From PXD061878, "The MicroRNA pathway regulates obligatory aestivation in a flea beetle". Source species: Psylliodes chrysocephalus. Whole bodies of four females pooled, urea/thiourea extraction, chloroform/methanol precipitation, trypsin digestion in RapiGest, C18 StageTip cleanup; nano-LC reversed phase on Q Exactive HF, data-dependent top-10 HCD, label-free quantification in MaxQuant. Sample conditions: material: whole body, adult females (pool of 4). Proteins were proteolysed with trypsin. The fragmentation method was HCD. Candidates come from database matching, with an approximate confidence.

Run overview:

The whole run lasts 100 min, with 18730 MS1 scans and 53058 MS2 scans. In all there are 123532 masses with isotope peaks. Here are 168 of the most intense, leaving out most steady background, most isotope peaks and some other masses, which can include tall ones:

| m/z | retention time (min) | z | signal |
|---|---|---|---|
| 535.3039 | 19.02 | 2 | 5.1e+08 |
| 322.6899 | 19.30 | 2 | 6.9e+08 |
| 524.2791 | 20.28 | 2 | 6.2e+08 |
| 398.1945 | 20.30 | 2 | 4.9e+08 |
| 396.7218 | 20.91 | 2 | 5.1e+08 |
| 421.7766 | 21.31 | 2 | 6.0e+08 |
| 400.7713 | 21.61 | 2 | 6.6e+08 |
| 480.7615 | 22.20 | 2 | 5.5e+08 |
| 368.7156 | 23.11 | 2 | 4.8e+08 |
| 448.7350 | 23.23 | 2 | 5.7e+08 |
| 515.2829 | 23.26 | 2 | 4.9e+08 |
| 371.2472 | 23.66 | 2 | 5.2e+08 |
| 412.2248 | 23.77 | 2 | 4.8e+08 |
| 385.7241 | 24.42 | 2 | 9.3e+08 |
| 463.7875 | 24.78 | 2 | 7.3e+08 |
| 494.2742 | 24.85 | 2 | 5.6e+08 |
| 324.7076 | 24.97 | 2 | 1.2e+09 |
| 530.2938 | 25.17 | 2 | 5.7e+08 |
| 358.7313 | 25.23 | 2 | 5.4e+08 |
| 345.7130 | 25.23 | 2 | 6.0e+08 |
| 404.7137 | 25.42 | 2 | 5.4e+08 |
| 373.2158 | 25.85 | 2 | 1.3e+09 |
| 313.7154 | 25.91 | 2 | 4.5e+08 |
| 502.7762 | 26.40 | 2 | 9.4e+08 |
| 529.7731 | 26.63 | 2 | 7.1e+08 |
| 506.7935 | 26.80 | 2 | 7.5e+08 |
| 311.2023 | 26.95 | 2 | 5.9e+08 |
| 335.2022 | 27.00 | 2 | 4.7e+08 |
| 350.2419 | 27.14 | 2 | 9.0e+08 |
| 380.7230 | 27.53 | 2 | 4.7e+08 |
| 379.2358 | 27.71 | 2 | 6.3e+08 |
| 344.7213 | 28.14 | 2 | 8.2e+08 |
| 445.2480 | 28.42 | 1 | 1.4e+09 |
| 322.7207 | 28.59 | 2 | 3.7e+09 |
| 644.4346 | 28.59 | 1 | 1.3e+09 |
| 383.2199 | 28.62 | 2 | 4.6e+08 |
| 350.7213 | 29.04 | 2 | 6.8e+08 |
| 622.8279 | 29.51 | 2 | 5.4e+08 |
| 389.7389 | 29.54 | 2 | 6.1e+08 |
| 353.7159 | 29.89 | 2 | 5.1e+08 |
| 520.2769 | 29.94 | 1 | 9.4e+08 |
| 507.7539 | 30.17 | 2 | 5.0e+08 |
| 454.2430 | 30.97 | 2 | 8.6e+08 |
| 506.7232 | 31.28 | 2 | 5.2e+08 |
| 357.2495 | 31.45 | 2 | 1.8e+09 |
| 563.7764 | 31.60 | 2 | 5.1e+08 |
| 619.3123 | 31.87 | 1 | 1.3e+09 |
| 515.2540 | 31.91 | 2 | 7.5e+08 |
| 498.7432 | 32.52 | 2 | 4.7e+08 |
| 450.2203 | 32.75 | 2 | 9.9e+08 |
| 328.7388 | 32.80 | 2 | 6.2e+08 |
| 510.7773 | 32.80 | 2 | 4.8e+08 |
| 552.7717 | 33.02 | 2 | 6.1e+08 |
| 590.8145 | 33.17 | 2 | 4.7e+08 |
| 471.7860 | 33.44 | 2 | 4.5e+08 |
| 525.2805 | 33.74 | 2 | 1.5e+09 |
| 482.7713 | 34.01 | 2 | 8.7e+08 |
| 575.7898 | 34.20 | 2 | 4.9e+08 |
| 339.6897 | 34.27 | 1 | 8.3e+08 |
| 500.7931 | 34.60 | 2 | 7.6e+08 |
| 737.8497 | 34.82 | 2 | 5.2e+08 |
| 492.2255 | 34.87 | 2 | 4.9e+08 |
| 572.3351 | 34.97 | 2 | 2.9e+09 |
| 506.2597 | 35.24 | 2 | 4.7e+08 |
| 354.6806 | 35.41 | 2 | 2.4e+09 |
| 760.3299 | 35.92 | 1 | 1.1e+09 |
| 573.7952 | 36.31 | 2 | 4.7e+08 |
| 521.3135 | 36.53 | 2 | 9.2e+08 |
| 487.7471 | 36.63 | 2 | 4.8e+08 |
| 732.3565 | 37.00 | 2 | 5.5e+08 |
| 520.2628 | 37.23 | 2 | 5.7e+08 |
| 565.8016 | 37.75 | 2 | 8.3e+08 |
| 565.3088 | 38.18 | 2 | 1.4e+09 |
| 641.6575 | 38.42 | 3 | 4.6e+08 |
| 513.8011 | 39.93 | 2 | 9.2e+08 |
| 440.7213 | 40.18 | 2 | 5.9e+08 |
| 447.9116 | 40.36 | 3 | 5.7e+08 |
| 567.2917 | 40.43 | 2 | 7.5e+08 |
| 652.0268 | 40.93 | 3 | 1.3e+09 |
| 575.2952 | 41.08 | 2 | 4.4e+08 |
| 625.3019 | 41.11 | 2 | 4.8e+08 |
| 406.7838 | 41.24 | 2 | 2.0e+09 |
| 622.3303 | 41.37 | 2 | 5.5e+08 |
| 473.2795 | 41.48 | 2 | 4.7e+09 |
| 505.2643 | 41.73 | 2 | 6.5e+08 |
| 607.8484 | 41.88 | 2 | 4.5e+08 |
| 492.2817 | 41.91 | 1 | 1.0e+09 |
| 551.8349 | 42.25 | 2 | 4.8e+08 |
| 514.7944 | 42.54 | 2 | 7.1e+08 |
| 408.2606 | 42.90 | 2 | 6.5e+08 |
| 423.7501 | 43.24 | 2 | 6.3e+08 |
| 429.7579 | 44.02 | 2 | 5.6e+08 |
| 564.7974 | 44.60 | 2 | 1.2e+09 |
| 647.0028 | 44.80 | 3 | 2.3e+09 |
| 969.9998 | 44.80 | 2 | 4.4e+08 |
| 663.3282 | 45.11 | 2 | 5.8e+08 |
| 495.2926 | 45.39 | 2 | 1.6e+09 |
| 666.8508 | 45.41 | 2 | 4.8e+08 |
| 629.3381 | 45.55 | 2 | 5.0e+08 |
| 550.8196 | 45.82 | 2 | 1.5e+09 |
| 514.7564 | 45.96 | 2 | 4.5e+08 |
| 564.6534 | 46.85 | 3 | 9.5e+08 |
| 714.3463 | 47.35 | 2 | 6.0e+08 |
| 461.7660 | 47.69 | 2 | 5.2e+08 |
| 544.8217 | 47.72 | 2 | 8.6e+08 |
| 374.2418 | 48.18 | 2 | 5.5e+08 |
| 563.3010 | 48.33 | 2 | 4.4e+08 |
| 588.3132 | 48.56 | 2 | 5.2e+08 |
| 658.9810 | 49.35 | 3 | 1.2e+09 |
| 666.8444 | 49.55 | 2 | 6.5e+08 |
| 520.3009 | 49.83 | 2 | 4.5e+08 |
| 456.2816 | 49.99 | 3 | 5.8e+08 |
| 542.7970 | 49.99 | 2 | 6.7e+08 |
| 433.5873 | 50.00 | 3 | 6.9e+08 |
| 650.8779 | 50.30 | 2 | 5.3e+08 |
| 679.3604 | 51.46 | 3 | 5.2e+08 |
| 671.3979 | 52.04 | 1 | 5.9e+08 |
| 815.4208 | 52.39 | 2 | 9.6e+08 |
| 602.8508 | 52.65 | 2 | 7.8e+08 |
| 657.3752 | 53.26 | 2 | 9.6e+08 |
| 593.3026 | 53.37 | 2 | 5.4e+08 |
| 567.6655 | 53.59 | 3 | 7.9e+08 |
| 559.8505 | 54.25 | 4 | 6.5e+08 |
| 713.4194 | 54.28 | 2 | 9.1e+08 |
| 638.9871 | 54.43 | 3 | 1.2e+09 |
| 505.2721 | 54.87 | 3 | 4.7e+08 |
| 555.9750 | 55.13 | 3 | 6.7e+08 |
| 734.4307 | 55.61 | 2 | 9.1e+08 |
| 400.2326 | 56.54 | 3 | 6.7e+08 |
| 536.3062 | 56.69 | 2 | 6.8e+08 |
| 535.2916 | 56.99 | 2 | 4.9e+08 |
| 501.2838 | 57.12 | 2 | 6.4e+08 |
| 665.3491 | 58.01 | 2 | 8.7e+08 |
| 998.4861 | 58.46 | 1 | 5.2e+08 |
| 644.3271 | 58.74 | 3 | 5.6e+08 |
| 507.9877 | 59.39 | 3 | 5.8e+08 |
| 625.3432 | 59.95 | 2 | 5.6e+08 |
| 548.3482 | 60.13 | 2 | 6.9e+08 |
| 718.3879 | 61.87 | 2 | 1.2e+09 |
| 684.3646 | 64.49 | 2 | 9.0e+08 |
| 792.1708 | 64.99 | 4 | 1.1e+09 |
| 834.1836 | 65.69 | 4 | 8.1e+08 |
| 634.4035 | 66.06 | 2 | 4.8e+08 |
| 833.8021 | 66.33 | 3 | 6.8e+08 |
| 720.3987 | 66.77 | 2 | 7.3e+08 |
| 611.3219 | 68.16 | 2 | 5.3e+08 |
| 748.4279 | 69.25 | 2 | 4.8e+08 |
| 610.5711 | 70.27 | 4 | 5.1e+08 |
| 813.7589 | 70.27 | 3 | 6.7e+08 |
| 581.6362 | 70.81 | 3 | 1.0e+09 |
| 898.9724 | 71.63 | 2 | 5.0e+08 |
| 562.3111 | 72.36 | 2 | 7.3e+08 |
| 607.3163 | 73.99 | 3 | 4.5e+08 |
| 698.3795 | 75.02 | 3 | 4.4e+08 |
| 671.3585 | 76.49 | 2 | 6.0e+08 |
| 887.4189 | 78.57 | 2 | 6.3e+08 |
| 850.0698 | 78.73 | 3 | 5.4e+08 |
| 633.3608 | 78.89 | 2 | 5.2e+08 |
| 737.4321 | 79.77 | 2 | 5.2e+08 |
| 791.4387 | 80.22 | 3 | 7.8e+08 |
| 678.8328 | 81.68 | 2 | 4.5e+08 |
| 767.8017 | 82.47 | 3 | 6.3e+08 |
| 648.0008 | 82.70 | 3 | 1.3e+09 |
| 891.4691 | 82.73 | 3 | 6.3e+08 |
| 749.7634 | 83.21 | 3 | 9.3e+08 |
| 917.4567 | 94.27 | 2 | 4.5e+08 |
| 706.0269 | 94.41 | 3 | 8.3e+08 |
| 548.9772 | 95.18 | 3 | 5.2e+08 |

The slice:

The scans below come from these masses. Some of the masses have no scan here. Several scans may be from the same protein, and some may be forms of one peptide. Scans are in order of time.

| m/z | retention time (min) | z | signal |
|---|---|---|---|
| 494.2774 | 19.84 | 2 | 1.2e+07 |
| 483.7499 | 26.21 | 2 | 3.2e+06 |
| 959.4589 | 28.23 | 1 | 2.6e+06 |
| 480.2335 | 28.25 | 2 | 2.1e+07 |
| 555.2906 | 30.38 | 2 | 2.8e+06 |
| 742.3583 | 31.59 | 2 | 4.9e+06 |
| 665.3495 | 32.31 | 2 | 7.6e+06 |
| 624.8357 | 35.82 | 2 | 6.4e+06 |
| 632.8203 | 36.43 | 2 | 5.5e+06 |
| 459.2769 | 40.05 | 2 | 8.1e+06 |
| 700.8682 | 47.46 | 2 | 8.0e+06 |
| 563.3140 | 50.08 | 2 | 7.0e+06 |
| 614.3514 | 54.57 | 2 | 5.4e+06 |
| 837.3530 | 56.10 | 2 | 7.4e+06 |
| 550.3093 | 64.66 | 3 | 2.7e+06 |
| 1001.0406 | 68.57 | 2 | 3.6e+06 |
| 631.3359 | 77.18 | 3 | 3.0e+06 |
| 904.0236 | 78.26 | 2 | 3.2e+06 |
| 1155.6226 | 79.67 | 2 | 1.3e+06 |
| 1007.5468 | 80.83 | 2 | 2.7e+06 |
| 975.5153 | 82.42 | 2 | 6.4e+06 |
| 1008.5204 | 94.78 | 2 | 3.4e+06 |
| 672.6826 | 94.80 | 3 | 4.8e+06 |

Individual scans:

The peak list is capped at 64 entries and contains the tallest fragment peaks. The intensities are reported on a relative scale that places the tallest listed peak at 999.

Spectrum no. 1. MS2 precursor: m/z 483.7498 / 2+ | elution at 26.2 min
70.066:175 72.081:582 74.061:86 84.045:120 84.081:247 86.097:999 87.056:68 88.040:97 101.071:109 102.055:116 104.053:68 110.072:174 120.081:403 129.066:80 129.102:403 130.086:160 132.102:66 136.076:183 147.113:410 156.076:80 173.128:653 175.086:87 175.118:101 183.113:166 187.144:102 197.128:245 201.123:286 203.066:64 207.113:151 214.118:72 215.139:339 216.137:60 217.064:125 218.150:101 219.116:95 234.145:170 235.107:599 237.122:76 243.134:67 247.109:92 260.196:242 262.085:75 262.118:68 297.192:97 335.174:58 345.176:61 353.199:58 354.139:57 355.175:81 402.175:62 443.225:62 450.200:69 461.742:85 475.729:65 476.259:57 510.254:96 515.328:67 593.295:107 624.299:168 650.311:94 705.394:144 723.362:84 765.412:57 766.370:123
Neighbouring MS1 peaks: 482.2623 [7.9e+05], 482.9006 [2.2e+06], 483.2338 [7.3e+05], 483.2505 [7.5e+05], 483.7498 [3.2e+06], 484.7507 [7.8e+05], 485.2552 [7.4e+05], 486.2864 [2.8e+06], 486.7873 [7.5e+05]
Suggested sequence: EIVNFESK isolated at M+1
Certainty: high, 99%
Identified fragments: V immonium = 72.081 | E-H2O immonium = 84.045 | K-NH3 immonium = 84.081 | L/I immonium = 86.097 | N immonium = 87.056 | a(1) = 102.055 | F immonium = 120.081 | y(1)-H2O = 129.102 | y(1)-NH3 = 130.086 | y(1) = 147.113 | a(2) = 215.139 | y(2)-H2O = 216.137 | y(2) = 234.145 | b(2) = 243.134 | y(3)-H2O = 345.176 | y(4) = 510.254 | y(5) = 624.299 | y(6) = 723.362

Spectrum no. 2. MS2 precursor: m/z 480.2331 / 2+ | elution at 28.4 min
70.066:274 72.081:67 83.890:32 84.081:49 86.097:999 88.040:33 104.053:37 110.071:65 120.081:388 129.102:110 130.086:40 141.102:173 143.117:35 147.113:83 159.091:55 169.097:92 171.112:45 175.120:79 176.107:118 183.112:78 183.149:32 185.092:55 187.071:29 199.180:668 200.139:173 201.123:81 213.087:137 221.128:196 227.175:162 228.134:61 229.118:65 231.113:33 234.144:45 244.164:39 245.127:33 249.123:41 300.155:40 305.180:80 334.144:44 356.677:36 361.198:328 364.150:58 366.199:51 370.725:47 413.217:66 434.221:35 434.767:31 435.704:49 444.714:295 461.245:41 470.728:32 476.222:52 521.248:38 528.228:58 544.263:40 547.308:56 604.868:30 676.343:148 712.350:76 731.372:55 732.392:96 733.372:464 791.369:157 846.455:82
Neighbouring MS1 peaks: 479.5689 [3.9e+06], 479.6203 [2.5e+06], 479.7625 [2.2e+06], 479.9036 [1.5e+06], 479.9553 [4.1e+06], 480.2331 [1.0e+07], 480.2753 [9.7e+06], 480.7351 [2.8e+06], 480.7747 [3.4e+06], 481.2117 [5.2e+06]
Suggested sequence: APDSIDWR
Certainty: high, 99%
Identified fragments: P immonium = 70.066 | L/I immonium = 86.097 | D immonium = 88.040 | a(2) = 141.102 | W immonium = 159.091 | b(2) = 169.097 | y(1) = 175.120 | y(2) = 361.198 | y(7)-H2O^2 = 435.704 | y(7)^2 = 444.714 | y(3) = 476.222 | internal PDSID = 528.228 | y(5) = 676.343 | y(6) = 791.369

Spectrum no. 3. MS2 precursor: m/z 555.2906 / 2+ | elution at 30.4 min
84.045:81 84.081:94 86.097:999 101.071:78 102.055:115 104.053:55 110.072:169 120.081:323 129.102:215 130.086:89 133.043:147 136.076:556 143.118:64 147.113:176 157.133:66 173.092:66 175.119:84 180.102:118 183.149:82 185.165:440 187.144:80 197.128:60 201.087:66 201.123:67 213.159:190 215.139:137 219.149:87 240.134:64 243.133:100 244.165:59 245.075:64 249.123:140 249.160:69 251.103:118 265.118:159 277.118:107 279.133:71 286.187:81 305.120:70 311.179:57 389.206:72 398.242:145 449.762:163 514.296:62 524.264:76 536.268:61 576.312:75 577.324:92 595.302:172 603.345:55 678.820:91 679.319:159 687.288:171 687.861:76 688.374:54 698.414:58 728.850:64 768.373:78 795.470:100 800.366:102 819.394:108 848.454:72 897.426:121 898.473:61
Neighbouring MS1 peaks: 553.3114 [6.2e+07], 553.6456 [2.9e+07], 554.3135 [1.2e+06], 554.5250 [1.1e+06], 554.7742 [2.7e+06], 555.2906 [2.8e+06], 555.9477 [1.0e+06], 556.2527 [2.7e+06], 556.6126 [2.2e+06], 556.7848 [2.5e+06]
Suggested sequence: VLEYTDIEK
Certainty: fairly high, 90%
Identified fragments: E-H2O immonium = 84.045 | K-NH3 immonium = 84.081 | L/I immonium = 86.097 | E immonium = 102.055 | y(1)-H2O = 129.102 | y(1)-NH3 = 130.086 | Y immonium = 136.076 | y(1) = 147.113 | a(2) = 185.165 | b(2) = 213.159 | y(6) = 768.373 | y(7) = 897.426

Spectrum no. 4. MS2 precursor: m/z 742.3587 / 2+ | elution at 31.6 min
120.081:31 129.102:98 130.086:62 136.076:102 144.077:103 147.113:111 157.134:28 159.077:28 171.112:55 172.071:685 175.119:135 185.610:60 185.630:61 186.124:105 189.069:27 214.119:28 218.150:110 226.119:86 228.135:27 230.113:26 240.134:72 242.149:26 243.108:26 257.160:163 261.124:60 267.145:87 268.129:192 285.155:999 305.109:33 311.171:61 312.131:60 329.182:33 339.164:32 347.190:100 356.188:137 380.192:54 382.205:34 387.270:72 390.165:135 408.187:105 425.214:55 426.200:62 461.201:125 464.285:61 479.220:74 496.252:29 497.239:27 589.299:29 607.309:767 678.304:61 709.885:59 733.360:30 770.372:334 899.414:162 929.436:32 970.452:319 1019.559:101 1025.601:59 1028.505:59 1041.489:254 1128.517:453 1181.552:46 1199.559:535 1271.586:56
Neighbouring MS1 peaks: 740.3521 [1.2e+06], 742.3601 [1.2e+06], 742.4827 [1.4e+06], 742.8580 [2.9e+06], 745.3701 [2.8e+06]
Suggested sequence: NGLASAAEYPYEAK
Certainty: high, 99%
Identified fragments: y(1)-H2O = 129.102 | y(1)-NH3 = 130.086 | Y immonium = 136.076 | a(2) = 144.077 | y(1) = 147.113 | internal AS = 159.077 | internal GL = 171.112 | b(2) = 172.071 | y(2) = 218.150 | internal ASA = 230.113 | internal GLA = 242.149 | a(3) = 257.160 | internal YP = 261.124 | b(3)-H2O = 267.145 | b(3)-NH3 = 268.129 | b(3) = 285.155 | y(3)-H2O = 329.182 | b(4)-NH3 = 339.164 | y(3) = 347.190 | b(4) = 356.188 | internal EYP = 390.165 | b(5)-H2O = 425.214 | b(5)-NH3 = 426.200 | internal AEYP = 461.201 | b(6)-H2O = 496.252 | b(6)-NH3 = 497.239 | y(5)-H2O = 589.299 | y(5) = 607.309 | y(6) = 770.372 | y(7) = 899.414 | y(8) = 970.452 | y(9) = 1041.489 | y(10) = 1128.517 | y(11)-H2O = 1181.552 | y(11) = 1199.559

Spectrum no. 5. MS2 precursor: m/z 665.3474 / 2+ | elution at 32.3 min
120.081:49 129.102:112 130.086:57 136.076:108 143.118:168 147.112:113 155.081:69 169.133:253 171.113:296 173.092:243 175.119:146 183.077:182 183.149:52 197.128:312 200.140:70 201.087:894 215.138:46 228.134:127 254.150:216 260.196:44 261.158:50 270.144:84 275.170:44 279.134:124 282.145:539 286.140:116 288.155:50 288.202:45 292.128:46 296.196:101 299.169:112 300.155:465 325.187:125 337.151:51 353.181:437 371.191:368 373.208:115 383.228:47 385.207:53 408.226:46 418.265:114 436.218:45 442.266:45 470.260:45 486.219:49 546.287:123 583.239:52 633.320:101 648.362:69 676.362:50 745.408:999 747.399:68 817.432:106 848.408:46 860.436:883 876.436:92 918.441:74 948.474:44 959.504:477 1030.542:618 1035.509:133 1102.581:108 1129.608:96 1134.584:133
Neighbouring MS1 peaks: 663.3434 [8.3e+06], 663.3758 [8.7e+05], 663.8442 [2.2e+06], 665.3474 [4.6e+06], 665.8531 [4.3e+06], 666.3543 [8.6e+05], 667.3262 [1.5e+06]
Suggested sequence: EAVAVDPTESALK
Certainty: high, 99%
Identified fragments: y(1)-H2O = 129.102 | y(1)-NH3 = 130.086 | internal AV-CO = 143.118 | y(1) = 147.112 | internal AV = 171.113 | a(2) = 173.092 | b(2)-H2O = 183.077 | b(2) = 201.087 | y(2) = 260.196 | b(3)-H2O = 282.145 | internal AVD = 286.140 | b(3) = 300.155 | b(4)-H2O = 353.181 | b(4) = 371.191 | y(7)^2 = 373.208 | internal VAVD = 385.207 | y(4) = 418.265 | a(5) = 442.266 | b(5) = 470.260 | internal PTESA = 486.219 | y(6) = 648.362 | y(7) = 745.408 | y(8) = 860.436 | y(9) = 959.504 | y(10) = 1030.542 | y(11) = 1129.608

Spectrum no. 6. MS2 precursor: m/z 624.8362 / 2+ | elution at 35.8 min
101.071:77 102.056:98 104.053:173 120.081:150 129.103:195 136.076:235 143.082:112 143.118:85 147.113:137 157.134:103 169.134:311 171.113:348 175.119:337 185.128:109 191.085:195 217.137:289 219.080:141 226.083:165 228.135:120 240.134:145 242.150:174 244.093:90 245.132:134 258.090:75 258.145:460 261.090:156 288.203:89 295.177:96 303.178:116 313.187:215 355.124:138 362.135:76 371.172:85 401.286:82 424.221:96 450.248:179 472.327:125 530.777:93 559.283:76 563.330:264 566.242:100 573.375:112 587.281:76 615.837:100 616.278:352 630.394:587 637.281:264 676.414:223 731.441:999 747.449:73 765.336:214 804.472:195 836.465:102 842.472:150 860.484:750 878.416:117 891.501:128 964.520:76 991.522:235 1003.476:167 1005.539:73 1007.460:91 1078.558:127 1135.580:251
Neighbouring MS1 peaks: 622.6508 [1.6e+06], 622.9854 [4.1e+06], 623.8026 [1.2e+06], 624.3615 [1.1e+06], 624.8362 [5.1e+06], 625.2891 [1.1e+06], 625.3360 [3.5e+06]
Suggested sequence: LGSMETGTALIR
Certainty: high, 99%
Identified fragments: E immonium = 102.056 | M immonium = 104.053 | a(2) = 143.118 | internal AL-CO = 157.134 | b(2) = 171.113 | y(1) = 175.119 | internal AL = 185.128 | internal SM-CO = 191.085 | internal SM = 219.080 | b(3)-H2O = 240.134 | b(3) = 258.145 | internal ME = 261.090 | y(2) = 288.203 | internal MET = 362.135 | b(4)-H2O = 371.172 | y(3) = 401.286 | y(4) = 472.327 | y(10)-H2O^2 = 530.777 | y(11)-H2O^2 = 559.283 | y(5) = 573.375 | y(6) = 630.394 | y(7) = 731.441 | y(8)-H2O = 842.472 | y(8) = 860.484 | y(9) = 991.522 | y(10) = 1078.558 | y(11) = 1135.580
Likely interfering peptide: QNELQAMMER, 2+, precursor 625.29. Ions: y(4) = 566.242 | y(5) = 637.281 | y(6) = 765.336 | y(8) = 1007.460

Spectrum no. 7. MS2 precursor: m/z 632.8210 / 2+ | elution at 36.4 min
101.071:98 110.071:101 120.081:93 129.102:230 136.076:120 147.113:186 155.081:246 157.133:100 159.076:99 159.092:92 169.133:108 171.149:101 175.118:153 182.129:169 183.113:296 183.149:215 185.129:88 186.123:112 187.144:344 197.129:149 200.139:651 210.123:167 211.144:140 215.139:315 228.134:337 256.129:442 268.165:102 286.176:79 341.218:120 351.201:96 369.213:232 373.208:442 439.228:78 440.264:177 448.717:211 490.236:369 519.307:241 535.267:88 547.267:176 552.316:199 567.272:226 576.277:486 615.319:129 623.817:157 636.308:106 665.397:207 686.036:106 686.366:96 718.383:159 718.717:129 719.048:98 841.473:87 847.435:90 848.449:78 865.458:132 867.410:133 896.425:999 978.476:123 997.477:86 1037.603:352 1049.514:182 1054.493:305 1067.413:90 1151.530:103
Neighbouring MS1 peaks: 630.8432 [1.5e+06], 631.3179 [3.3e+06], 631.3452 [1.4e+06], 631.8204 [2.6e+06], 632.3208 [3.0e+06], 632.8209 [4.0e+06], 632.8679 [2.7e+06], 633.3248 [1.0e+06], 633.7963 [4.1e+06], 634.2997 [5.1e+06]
Suggested sequence: LPGTPYTWSSR
Certainty: high, 99%
Identified fragments: Y immonium = 136.076 | W immonium = 159.092 | y(1) = 175.118 | a(2) = 183.149 | b(2) = 211.144 | internal PGT = 256.129 | b(3) = 268.165 | a(4) = 341.218 | b(4)-H2O = 351.201 | b(4) = 369.213 | y(7)^2 = 448.717 | y(8)-H2O^2 = 490.236 | y(4) = 535.267 | y(10)-H2O^2 = 567.272 | y(10)^2 = 576.277 | prec-H2O^2 = 623.817 | y(5) = 636.308 | y(7) = 896.425 | y(8) = 997.477 | y(9) = 1054.493

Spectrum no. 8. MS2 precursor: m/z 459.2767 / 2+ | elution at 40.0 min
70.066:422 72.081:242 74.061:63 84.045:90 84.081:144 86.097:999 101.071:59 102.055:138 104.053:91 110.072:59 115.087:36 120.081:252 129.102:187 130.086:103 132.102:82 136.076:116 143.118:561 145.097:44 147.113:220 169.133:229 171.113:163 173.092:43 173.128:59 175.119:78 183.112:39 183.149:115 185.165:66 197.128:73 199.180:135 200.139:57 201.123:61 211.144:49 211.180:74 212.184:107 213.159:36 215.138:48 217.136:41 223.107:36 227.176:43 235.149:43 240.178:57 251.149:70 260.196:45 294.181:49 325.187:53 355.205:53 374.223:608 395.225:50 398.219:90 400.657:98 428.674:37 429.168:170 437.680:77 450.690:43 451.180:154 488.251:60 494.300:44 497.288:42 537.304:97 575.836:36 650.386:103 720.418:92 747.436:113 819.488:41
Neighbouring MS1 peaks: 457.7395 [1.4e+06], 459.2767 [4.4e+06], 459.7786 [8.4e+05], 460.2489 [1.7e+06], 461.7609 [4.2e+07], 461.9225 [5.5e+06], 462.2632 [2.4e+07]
Suggested sequence: GLPLNYLK
Certainty: fairly high, 95%
Identified fragments: P immonium = 70.066 | K-NH3 immonium = 84.081 | L/I immonium = 86.097 | y(1)-H2O = 129.102 | y(1)-NH3 = 130.086 | Y immonium = 136.076 | a(2) = 143.118 | y(1) = 147.113 | b(2) = 171.113 | internal LP-CO = 183.149 | internal LP = 211.144 | y(2) = 260.196 | internal PLN = 325.187 | y(6)^2 = 374.223 | internal PLNY = 488.251 | y(4) = 537.304 | y(5) = 650.386 | y(6) = 747.436

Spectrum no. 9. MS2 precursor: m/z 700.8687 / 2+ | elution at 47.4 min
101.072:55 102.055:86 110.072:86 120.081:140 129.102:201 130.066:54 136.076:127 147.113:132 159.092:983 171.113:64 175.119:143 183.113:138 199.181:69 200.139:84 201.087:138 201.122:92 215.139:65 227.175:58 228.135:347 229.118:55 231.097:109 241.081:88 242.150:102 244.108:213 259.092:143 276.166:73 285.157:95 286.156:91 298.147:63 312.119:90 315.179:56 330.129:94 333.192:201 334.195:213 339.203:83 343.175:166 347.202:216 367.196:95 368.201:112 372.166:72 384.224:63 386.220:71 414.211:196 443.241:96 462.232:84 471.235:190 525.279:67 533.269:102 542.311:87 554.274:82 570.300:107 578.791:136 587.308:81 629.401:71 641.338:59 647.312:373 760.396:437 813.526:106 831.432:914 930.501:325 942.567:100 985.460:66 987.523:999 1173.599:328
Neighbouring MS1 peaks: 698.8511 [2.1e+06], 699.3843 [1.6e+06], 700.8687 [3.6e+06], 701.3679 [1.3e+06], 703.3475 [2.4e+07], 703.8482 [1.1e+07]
Suggested sequence: GAVWGVALNADATR
Certainty: high, 99%
Identified fragments: a(2) = 101.072 | W immonium = 159.092 | internal AV = 171.113 | y(1) = 175.119 | a(3) = 200.139 | b(3) = 228.135 | internal WG = 244.108 | y(2) = 276.166 | internal VW = 286.156 | internal VWG = 343.175 | y(3) = 347.202 | a(4) = 386.220 | b(4) = 414.211 | a(5) = 443.241 | y(4) = 462.232 | b(5) = 471.235 | y(5) = 533.269 | a(6) = 542.311 | b(6) = 570.300 | y(11)-NH3^2 = 578.791 | y(11)^2 = 587.308 | b(7) = 641.338 | y(6) = 647.312 | y(7) = 760.396 | y(8) = 831.432 | y(9) = 930.501 | y(10) = 987.523 | y(11) = 1173.599

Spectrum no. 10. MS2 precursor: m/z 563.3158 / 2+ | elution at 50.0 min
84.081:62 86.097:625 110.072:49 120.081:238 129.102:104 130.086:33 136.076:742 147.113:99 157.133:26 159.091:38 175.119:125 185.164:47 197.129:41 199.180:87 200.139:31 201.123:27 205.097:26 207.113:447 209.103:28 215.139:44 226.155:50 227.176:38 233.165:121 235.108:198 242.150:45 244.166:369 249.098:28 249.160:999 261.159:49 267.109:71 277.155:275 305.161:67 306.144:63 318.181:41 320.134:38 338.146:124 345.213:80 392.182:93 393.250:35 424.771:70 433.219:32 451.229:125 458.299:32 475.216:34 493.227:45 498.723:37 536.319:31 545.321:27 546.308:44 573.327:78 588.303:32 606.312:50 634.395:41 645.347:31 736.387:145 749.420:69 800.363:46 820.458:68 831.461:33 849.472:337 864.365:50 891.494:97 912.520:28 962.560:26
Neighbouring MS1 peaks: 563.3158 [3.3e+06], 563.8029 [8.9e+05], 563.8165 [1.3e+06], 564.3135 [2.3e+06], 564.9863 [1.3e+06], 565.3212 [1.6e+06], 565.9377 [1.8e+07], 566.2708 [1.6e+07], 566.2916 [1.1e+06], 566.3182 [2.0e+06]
Suggested sequence: YILYDLTPK
Certainty: high, 99%
Identified fragments: K-NH3 immonium = 84.081 | L/I immonium = 86.097 | y(1)-H2O = 129.102 | y(1)-NH3 = 130.086 | Y immonium = 136.076 | y(1) = 147.113 | internal LT-H2O = 197.129 | internal IL-CO = 199.180 | internal LT = 215.139 | y(2)-H2O = 226.155 | internal IL = 227.176 | y(2) = 244.166 | a(2) = 249.160 | b(2) = 277.155 | y(3) = 345.213 | internal LYD = 392.182 | y(4) = 458.299 | internal YDLT = 493.227 | y(5) = 573.327 | y(6) = 736.387 | y(7)-H2O = 831.461 | y(7) = 849.472 | y(8) = 962.560

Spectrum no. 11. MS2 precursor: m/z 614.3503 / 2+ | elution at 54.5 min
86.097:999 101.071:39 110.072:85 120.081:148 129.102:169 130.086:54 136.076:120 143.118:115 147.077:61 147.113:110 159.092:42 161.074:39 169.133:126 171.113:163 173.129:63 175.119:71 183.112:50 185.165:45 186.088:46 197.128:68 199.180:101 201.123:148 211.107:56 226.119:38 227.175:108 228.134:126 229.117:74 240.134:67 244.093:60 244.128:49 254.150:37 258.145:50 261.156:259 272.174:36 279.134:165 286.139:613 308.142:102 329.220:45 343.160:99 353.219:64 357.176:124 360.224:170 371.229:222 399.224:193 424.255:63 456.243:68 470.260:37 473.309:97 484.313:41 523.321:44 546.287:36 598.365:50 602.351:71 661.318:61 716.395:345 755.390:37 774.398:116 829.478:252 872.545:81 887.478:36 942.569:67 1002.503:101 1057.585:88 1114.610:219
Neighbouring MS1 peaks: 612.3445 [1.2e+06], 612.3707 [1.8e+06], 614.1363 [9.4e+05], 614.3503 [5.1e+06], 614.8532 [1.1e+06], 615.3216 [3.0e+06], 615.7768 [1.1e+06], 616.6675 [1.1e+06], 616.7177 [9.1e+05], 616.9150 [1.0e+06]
Suggested sequence: IGDLINEIVNK
Certainty: high, 99%
Identified fragments: L/I immonium = 86.097 | y(1)-H2O = 129.102 | y(1)-NH3 = 130.086 | a(2) = 143.118 | y(1) = 147.113 | b(2) = 171.113 | internal LI-CO = 199.180 | internal DL-CO = 201.123 | internal LI = 227.175 | internal DL = 229.117 | internal NE = 244.093 | y(2)-NH3 = 244.128 | a(3) = 258.145 | y(2) = 261.156 | b(3) = 286.139 | internal INE = 357.176 | y(3) = 360.224 | a(4) = 371.229 | b(4) = 399.224 | internal LINE = 470.260 | y(4) = 473.309 | y(5) = 602.351 | y(6) = 716.395 | b(7) = 755.390 | y(7) = 829.478 | y(8) = 942.569 | y(9) = 1057.585 | y(10) = 1114.610
Likely interfering peptide: LNDILDEIER, 2+, precursor 615.32. Ions: y(1) = 175.119 | b(2) = 228.134 | b(3) = 343.160 | b(4) = 456.243 | y(4) = 546.287 | y(5) = 661.318 | y(6) = 774.398 | y(7) = 887.478

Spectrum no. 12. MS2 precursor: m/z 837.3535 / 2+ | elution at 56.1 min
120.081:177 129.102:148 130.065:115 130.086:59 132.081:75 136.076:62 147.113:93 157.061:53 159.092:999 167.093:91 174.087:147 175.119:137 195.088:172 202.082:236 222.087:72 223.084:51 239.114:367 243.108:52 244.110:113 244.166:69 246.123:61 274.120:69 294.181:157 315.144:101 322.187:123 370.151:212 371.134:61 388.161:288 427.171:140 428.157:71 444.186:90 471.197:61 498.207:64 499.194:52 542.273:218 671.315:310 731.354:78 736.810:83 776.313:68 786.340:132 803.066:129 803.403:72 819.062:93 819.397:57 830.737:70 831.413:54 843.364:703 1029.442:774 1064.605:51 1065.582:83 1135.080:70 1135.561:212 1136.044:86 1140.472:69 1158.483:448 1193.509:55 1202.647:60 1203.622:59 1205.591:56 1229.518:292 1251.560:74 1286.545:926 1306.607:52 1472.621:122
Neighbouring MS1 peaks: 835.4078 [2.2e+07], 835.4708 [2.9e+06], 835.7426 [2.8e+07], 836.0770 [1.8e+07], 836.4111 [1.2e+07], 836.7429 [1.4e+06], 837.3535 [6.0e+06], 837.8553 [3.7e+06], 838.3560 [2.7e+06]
Suggested sequence: NSWGAEWGDEGYFR
Certainty: high, 99%
Identified fragments: F immonium = 120.081 | Y immonium = 136.076 | W immonium = 159.092 | a(2) = 174.087 | y(1) = 175.119 | b(2) = 202.082 | internal WG = 244.110 | internal SW-CO = 246.123 | internal SW = 274.120 | internal WGA = 315.144 | y(2) = 322.187 | b(3)-H2O = 370.151 | b(3)-NH3 = 371.134 | b(3) = 388.161 | b(4)-H2O = 427.171 | b(4)-NH3 = 428.157 | internal WGAE = 444.186 | b(5)-H2O = 498.207 | b(5)-NH3 = 499.194 | y(4) = 542.273 | y(5) = 671.315 | y(12)^2 = 736.810 | y(6) = 786.340 | y(7) = 843.364 | y(8) = 1029.442 | y(9)-H2O = 1140.472 | y(9) = 1158.483 | y(10) = 1229.518 | y(11) = 1286.545 | y(12) = 1472.621

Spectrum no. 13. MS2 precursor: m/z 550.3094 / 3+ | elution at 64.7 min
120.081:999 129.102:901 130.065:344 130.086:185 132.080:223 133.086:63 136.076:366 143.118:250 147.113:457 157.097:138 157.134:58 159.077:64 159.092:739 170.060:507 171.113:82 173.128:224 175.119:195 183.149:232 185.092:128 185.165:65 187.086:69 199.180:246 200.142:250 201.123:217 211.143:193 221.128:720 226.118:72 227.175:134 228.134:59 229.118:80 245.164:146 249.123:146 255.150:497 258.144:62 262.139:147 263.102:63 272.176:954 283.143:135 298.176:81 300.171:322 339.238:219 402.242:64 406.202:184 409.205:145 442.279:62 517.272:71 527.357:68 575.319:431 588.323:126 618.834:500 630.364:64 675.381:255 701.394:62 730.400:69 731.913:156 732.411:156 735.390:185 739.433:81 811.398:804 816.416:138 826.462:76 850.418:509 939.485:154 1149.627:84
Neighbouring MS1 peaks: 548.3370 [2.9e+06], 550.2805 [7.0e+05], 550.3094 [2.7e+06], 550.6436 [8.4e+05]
Suggested sequence: WLISPLKPSAFFDK
Certainty: high, 99%
Identified fragments: F immonium = 120.081 | y(1)-H2O = 129.102 | y(1)-NH3 = 130.086 | y(1) = 147.113 | internal SP-CO = 157.097 | internal SA = 159.077 | W immonium = 159.092 | internal IS-CO = 173.128 | internal PL-CO = 183.149 | internal SP = 185.092 | internal LI-CO = 199.180 | internal IS = 201.123 | internal PL = 211.143 | internal LI = 227.175 | y(2) = 262.139 | internal FD = 263.102 | a(2) = 272.176 | internal ISP = 298.176 | b(2) = 300.171 | internal PLK = 339.238 | y(7)^2 = 406.202 | y(3) = 409.205 | y(10)^2 = 575.319 | y(11)^2 = 618.834 | y(12)^2 = 675.381 | y(13)^2 = 731.913 | y(13)^2 isotope = 732.411 | y(7) = 811.398 | y(8) = 939.485 | y(10) = 1149.627

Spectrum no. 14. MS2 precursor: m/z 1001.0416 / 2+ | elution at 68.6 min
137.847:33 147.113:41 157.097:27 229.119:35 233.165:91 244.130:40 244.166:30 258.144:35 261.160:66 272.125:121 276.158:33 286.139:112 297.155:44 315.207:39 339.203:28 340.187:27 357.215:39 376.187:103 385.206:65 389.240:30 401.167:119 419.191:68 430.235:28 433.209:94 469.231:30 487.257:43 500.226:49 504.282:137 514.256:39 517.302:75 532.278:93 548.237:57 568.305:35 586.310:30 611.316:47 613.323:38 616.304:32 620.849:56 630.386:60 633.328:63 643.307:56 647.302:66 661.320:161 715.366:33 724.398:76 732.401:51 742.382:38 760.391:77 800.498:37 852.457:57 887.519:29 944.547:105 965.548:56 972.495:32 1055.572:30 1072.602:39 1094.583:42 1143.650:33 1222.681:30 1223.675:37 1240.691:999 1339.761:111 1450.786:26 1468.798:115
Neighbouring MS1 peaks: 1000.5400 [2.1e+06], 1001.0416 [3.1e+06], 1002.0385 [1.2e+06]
Suggested sequence: FLDGVEVPAQGSGLIQIEK isolated at M+1
Certainty: high, 99%
Identified fragments: y(1) = 147.113 | internal GV = 157.097 | internal LD = 229.119 | a(2) = 233.165 | y(2)-H2O = 258.144 | b(2) = 261.160 | internal DGV = 272.125 | y(2) = 276.158 | internal LDG = 286.139 | internal PAQ = 297.155 | b(3) = 376.187 | internal LDGV = 385.206 | y(3) = 389.240 | internal DGVE = 401.167 | b(4) = 433.209 | a(5) = 504.282 | y(4) = 517.302 | b(5) = 532.278 | y(12)^2 = 620.849 | y(5) = 630.386 | a(6) = 633.328 | b(6)-H2O = 643.307 | b(6) = 661.320 | b(7)-H2O = 742.382 | b(7) = 760.391 | y(7) = 800.498 | y(8) = 887.519 | y(9) = 944.547 | y(10)-NH3 = 1055.572 | y(10) = 1072.602 | y(11) = 1143.650 | y(12)-H2O = 1222.681 | y(12)-NH3 = 1223.675 | y(12) = 1240.691 | y(13) = 1339.761 | y(14)-H2O = 1450.786 | y(14) = 1468.798

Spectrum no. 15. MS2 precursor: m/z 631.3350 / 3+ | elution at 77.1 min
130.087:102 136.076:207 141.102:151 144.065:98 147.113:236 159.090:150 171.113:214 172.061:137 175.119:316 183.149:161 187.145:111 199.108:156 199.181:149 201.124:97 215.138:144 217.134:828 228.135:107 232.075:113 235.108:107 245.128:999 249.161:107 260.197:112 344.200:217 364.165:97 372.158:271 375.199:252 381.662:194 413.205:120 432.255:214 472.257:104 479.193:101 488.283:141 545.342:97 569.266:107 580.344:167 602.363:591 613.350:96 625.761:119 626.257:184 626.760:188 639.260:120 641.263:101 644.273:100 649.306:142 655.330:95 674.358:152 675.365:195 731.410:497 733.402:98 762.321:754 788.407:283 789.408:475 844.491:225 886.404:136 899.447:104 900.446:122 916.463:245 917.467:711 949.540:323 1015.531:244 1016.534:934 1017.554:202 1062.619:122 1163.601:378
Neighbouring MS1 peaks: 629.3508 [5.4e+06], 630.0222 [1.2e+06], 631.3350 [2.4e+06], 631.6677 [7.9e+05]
Suggested sequence: SPMIGYINATLEGLSAVR
Certainty: fairly high, 90%
Identified fragments: Y immonium = 136.076 | y(1) = 175.119 | y(4) = 432.255 | y(5) = 545.342 | y(6) = 602.363 | y(12)-H2O^2 = 613.350 | b(6) = 649.306 | y(7) = 731.410 | y(8) = 844.491

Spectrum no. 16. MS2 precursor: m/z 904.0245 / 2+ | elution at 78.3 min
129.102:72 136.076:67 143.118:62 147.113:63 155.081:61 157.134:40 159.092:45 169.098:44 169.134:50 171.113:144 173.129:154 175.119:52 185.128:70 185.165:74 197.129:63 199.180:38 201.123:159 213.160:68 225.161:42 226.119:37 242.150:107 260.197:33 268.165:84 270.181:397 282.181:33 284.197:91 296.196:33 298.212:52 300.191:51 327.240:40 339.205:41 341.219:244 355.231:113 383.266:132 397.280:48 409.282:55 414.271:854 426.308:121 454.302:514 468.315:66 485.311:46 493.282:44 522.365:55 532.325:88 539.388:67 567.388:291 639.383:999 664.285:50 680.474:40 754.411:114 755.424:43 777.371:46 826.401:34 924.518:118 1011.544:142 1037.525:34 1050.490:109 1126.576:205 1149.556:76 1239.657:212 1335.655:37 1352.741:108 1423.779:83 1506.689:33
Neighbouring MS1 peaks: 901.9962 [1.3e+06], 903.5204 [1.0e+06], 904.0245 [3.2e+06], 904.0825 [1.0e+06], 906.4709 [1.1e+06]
Suggested sequence: GIVIAILDSGIDPGAPGLK isolated at M+1
Certainty: high, 99%
Identified fragments: y(1)-H2O = 129.102 | a(2) = 143.118 | y(1) = 147.113 | internal PG = 155.081 | internal IA-CO = 157.134 | internal AP = 169.098 | b(2) = 171.113 | internal IA = 185.128 | internal IV-CO = 185.165 | internal IV = 213.160 | internal PGA = 226.119 | y(2) = 260.197 | internal PGL = 268.165 | b(3) = 270.181 | internal VIA = 284.197 | internal IAI = 298.212 | y(3)-NH3 = 300.191 | internal APGL = 339.205 | b(4) = 383.266 | internal IVIA = 397.280 | y(4) = 414.271 | a(5) = 426.308 | b(5) = 454.302 | y(5) = 485.311 | a(6) = 539.388 | b(6) = 567.388 | y(7) = 639.383 | b(7) = 680.474 | y(8) = 754.411 | y(10) = 924.518 | y(11) = 1011.544 | y(12) = 1126.576 | y(13) = 1239.657 | y(14) = 1352.741 | y(15) = 1423.779

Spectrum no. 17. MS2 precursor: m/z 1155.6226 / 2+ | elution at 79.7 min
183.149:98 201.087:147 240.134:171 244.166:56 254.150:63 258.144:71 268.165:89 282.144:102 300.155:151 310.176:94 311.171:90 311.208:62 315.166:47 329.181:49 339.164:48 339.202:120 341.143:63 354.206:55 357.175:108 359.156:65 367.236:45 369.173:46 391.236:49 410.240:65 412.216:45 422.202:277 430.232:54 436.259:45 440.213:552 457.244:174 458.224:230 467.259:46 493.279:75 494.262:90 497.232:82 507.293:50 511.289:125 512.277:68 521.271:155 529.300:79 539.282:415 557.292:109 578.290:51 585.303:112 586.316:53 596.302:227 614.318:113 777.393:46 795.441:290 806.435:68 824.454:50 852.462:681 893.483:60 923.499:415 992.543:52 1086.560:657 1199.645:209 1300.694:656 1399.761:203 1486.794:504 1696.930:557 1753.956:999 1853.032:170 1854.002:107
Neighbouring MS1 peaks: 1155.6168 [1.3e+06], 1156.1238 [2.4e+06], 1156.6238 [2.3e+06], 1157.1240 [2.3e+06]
Suggested sequence: EAVGTVGPISVTIYAGPLQFYK
Certainty: high, 99%
Identified fragments: b(2) = 201.087 | internal VGT-H2O = 240.134 | internal VGP = 254.150 | internal VGT = 258.144 | internal GPI = 268.165 | b(3)-H2O = 282.144 | b(3) = 300.155 | y(2) = 310.176 | internal GTVG = 315.166 | a(4) = 329.181 | b(4)-H2O = 339.164 | internal PLQ = 339.202 | b(4) = 357.175 | internal VGPI = 367.236 | a(5) = 430.232 | b(5)-H2O = 440.213 | y(3) = 457.244 | b(5) = 458.224 | a(6) = 529.300 | b(6)-H2O = 539.282 | b(6) = 557.292 | y(4) = 585.303 | a(7) = 586.316 | b(7)-H2O = 596.302 | b(7) = 614.318 | y(6) = 795.441 | b(9)-H2O = 806.435 | b(9) = 824.454 | y(7) = 852.462 | y(8) = 923.499 | b(11)-H2O = 992.543 | y(9) = 1086.560 | y(10) = 1199.645 | y(11) = 1300.694 | y(12) = 1399.761 | y(13) = 1486.794 | y(15) = 1696.930 | y(16) = 1753.956 | y(17) = 1853.032 | b(19) = 1854.002

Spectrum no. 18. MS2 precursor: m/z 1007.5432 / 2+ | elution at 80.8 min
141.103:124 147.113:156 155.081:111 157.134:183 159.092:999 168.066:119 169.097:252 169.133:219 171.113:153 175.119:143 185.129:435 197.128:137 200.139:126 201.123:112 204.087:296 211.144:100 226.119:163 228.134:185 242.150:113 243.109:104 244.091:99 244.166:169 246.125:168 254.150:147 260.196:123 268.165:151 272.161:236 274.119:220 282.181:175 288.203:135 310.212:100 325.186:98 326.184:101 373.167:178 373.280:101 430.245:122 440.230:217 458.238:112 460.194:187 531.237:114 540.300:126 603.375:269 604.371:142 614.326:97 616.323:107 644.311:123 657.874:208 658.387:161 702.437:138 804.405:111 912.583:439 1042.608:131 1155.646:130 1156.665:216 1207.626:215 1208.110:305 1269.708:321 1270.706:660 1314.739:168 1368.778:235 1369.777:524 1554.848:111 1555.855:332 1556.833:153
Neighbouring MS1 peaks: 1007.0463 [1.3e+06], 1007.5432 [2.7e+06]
Suggested sequence: ALSWWVN[Deamidated]NEPIVTELIK isolated at M+1
Certainty: low, 45%
Could also be: ALSWWVNNEPIVTELIK isolated at M+2 [very low, 30%]; ALSWWVNN[Deamidated]EPIVTELIK isolated at M+1 [very low, 15%]
Identified fragments, taking the likeliest candidate: y(1) = 147.113 | a(2) = 157.134 | W immonium = 159.092 | b(2) = 185.129 | internal LS = 201.123 | internal PI = 211.144 | internal NE = 244.091 | a(3) = 244.166 | internal SW-CO = 246.125 | b(3)-H2O = 254.150 | y(2) = 260.196 | b(3) = 272.161 | internal SW = 274.119 | internal PIV = 310.212 | internal WW = 373.167 | y(3) = 373.280 | a(4) = 430.245 | b(4)-H2O = 440.230 | b(4) = 458.238 | internal PIVTE = 540.300 | y(5) = 603.375 | a(5) = 616.323 | b(5) = 644.311 | y(6) = 702.437 | y(8) = 912.583 | y(10) = 1155.646 | y(11) = 1270.706 | y(12) = 1369.777 | y(13) = 1555.855

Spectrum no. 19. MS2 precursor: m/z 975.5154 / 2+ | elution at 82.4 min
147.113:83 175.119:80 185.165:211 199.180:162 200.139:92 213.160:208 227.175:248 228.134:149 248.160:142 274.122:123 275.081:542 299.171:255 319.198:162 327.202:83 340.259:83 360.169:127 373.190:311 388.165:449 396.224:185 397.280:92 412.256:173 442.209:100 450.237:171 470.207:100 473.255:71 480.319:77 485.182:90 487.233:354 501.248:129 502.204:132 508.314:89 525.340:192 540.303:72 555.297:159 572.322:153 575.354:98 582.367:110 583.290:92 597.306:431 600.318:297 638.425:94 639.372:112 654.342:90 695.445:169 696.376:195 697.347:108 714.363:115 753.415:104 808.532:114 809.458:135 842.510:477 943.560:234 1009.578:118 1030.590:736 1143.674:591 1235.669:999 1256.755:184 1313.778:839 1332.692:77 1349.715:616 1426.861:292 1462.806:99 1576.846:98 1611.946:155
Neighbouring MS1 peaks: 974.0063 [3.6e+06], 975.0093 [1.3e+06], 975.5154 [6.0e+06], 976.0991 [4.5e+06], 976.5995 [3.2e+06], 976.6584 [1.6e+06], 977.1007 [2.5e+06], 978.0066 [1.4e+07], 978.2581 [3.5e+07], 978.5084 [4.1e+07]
Suggested sequence: VLC[Carbamidomethyl]NINPESLLVFMATK isolated at M+1
Certainty: high, 99%
Identified fragments: y(1) = 147.113 | a(2) = 185.165 | b(2) = 213.160 | y(2) = 248.160 | y(3) = 319.198 | b(3) = 373.190 | internal LC[Carbamidomethyl]N = 388.165 | y(4) = 450.237 | b(4)-NH3 = 470.207 | b(4) = 487.233 | internal LC[Carbamidomethyl]NI = 501.248 | internal C[Carbamidomethyl]NIN = 502.204 | internal PESLL = 540.303 | a(5) = 572.322 | b(5)-NH3 = 583.290 | y(5) = 597.306 | b(5) = 600.318 | internal PESLLV = 639.372 | y(6) = 696.376 | b(6) = 714.363 | y(7) = 809.458 | y(9) = 1009.578 | y(11) = 1235.669 | y(12)-NH3 = 1332.692 | y(12) = 1349.715 | y(13) = 1462.806 | y(14) = 1576.846

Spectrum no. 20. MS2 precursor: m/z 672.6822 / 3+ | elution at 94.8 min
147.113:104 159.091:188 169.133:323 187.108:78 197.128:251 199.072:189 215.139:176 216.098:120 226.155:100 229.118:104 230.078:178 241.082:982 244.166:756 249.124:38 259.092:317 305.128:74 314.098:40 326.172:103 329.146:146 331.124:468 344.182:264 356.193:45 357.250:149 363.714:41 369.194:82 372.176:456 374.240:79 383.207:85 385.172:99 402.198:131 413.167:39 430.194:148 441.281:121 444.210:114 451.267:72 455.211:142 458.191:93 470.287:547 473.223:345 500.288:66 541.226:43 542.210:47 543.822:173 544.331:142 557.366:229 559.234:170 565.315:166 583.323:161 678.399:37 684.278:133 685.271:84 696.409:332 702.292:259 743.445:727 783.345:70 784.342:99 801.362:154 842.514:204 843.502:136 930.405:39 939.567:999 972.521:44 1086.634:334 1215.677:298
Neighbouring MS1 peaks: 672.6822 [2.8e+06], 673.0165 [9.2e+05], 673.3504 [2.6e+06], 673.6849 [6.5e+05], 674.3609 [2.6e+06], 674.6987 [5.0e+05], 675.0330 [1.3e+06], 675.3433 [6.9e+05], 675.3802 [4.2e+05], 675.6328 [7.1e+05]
Suggested sequence: [Acetyl]-SEITNDVEFPVWSLLPK
Certainty: high, 99%
Identified fragments: y(1) = 147.113 | W immonium = 159.091 | internal PV-CO = 169.133 | internal PV = 197.128 | internal IT = 215.139 | internal TN = 216.098 | y(2)-H2O = 226.155 | internal VE = 229.118 | internal ND = 230.078 | b(2)-H2O = 241.082 | y(2) = 244.166 | b(2) = 259.092 | internal NDV = 329.146 | internal TND = 331.124 | a(3) = 344.182 | y(3) = 357.250 | y(6)-NH3^2 = 363.714 | b(3) = 372.176 | internal PVW = 383.207 | internal TNDV = 430.194 | internal ITND = 444.210 | b(4)-H2O = 455.211 | internal NDVE = 458.191 | y(8)^2 = 470.287 | b(4) = 473.223 | internal WSLL = 500.288 | y(9)^2 = 543.822 | y(5) = 557.366 | internal PVWSL = 583.323 | b(6)-H2O = 684.278 | b(6)-NH3 = 685.271 | internal PVWSLL = 696.409 | b(6) = 702.292 | y(6) = 743.445 | b(7)-H2O = 783.345 | b(7)-NH3 = 784.342 | b(7) = 801.362 | y(7) = 842.514 | b(8) = 930.405 | y(8) = 939.567 | y(9) = 1086.634 | y(10) = 1215.677

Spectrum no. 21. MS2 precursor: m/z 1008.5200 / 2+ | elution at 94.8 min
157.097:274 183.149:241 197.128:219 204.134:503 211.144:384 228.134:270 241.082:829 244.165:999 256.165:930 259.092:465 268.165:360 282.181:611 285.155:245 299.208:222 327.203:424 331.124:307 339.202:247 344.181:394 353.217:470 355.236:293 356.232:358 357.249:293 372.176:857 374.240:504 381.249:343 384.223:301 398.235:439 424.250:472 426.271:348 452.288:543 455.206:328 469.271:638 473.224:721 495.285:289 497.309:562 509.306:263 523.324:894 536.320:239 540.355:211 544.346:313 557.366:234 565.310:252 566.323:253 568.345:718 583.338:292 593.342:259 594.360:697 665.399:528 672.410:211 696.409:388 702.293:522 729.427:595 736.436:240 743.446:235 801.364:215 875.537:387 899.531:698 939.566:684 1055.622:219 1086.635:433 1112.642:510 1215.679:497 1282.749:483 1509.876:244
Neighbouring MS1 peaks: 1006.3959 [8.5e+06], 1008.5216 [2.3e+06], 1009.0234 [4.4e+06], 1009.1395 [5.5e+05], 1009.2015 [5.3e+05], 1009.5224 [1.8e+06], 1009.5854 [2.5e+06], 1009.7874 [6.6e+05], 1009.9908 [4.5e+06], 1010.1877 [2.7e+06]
The same neutral mass as scan 20, in a different charge state and at about the same time. The peaks in common include that scan's b(7), y(2), y(3), y(5), y(6), y(8), y(9) and y(10).
Suggested sequence: [Acetyl]-SEITNDVEFPVWSLLPK
Certainty: high, 99%
Identified fragments: b(2)-H2O = 241.082 | y(2) = 244.165 | b(2) = 259.092 | internal TND = 331.124 | a(3) = 344.181 | y(3) = 357.249 | b(3) = 372.176 | b(4) = 473.224 | y(5) = 557.366 | internal PVWSLL = 696.409 | b(6) = 702.293 | y(6) = 743.446 | b(7) = 801.364 | y(8) = 939.566 | y(9) = 1086.635 | y(10) = 1215.679

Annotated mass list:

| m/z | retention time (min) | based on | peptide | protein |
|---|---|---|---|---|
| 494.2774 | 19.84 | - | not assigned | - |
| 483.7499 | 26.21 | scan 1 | EIVNFESK isolated at M+1 | Tripeptidyl-peptidase 2 (A0A9P0CNZ8) |
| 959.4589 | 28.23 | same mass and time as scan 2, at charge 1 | APDSIDWR | Uncharacterized protein (A0A9P0CU24) |
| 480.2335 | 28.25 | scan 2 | APDSIDWR | Uncharacterized protein (A0A9P0CU24) |
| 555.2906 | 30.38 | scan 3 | VLEYTDIEK | Uncharacterized protein (A0A9P0CRB5) |
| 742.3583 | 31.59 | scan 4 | NGLASAAEYPYEAK | Uncharacterized protein (A0A9P0CU24) |
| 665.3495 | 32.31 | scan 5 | EAVAVDPTESALK | Uncharacterized protein (A0A9P0CU24) |
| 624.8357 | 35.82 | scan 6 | LGSMETGTALIR | Tripeptidyl-peptidase 2 (A0A9P0CNZ8) |
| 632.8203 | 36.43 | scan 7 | LPGTPYTWSSR | Tripeptidyl-peptidase 2 (A0A9P0CNZ8) |
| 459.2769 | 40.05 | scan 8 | GLPLNYLK | Bifunctional lysine-specific demethylase and histidyl-hydroxylase (A0A9P0CLE0) |
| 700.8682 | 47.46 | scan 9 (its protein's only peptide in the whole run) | GAVWGVALNADATR | Serine-threonine kinase receptor-associated protein (A0A9P0D9I2) (rests on one peptide) |
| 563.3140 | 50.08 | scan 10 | YILYDLTPK | Tripeptidyl-peptidase 2 (A0A9P0CNZ8) |
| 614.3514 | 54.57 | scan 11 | IGDLINEIVNK | Tripeptidyl-peptidase 2 (A0A9P0CNZ8) |
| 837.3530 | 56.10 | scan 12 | NSWGAEWGDEGYFR | Uncharacterized protein (A0A9P0CU24) |
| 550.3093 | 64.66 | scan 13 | WLISPLKPSAFFDK | Bifunctional lysine-specific demethylase and histidyl-hydroxylase (A0A9P0CLE0) |
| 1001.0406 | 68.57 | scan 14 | FLDGVEVPAQGSGLIQIEK isolated at M+1 | Tripeptidyl-peptidase 2 (A0A9P0CNZ8) |
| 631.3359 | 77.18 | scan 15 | SPMIGYINATLEGLSAVR | Uncharacterized protein (A0A9P0CRB5) |
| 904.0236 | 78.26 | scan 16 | GIVIAILDSGIDPGAPGLK isolated at M+1 | Tripeptidyl-peptidase 2 (A0A9P0CNZ8) |
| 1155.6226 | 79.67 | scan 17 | EAVGTVGPISVTIYAGPLQFYK | Uncharacterized protein (A0A9P0CU24) |
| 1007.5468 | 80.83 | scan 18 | ALSWWVN[Deamidated]NEPIVTELIK isolated at M+1 (uncertain) | Uncharacterized protein (A0A9P0CRB5) |
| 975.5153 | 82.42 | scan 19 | VLC[Carbamidomethyl]NINPESLLVFMATK isolated at M+1 | Tripeptidyl-peptidase 2 (A0A9P0CNZ8) |
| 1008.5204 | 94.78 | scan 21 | [Acetyl]-SEITNDVEFPVWSLLPK | Tripeptidyl-peptidase 2 (A0A9P0CNZ8) |
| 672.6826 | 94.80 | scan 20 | [Acetyl]-SEITNDVEFPVWSLLPK | Tripeptidyl-peptidase 2 (A0A9P0CNZ8) |

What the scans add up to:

- Scans 1, 6, 7, 10, 11, 14, 16, 19, 20 and 21: 9 peptides of Tripeptidyl-peptidase 2 (PSYICH_LOCUS4448, A0A9P0CNZ8). These scans cover residues 2-18, 37-55, 152-159, 303-314, 347-357, 409-419, 495-513, 1000-1008 and 1100-1116 of its 1257 residues.
- Scans 2, 4, 5, 12 and 17: 5 peptides of Uncharacterized protein (PSYICH_LOCUS10427, A0A9P0CU24). These scans cover residues 108-115, 186-199, 215-249 and 287-300 of its 320 residues.
- Scans 3, 15 and 18: 3 peptides of Uncharacterized protein (PSYICH_LOCUS5692, A0A9P0CRB5). These scans cover residues 709-725, 878-895 and 992-1000 of its 1253 residues.
- Scans 8 and 13: 2 peptides of Bifunctional lysine-specific demethylase and histidyl-hydroxylase (PSYICH_LOCUS2054, A0A9P0CLE0). These scans cover residues 189-202 and 433-440 of its 639 residues.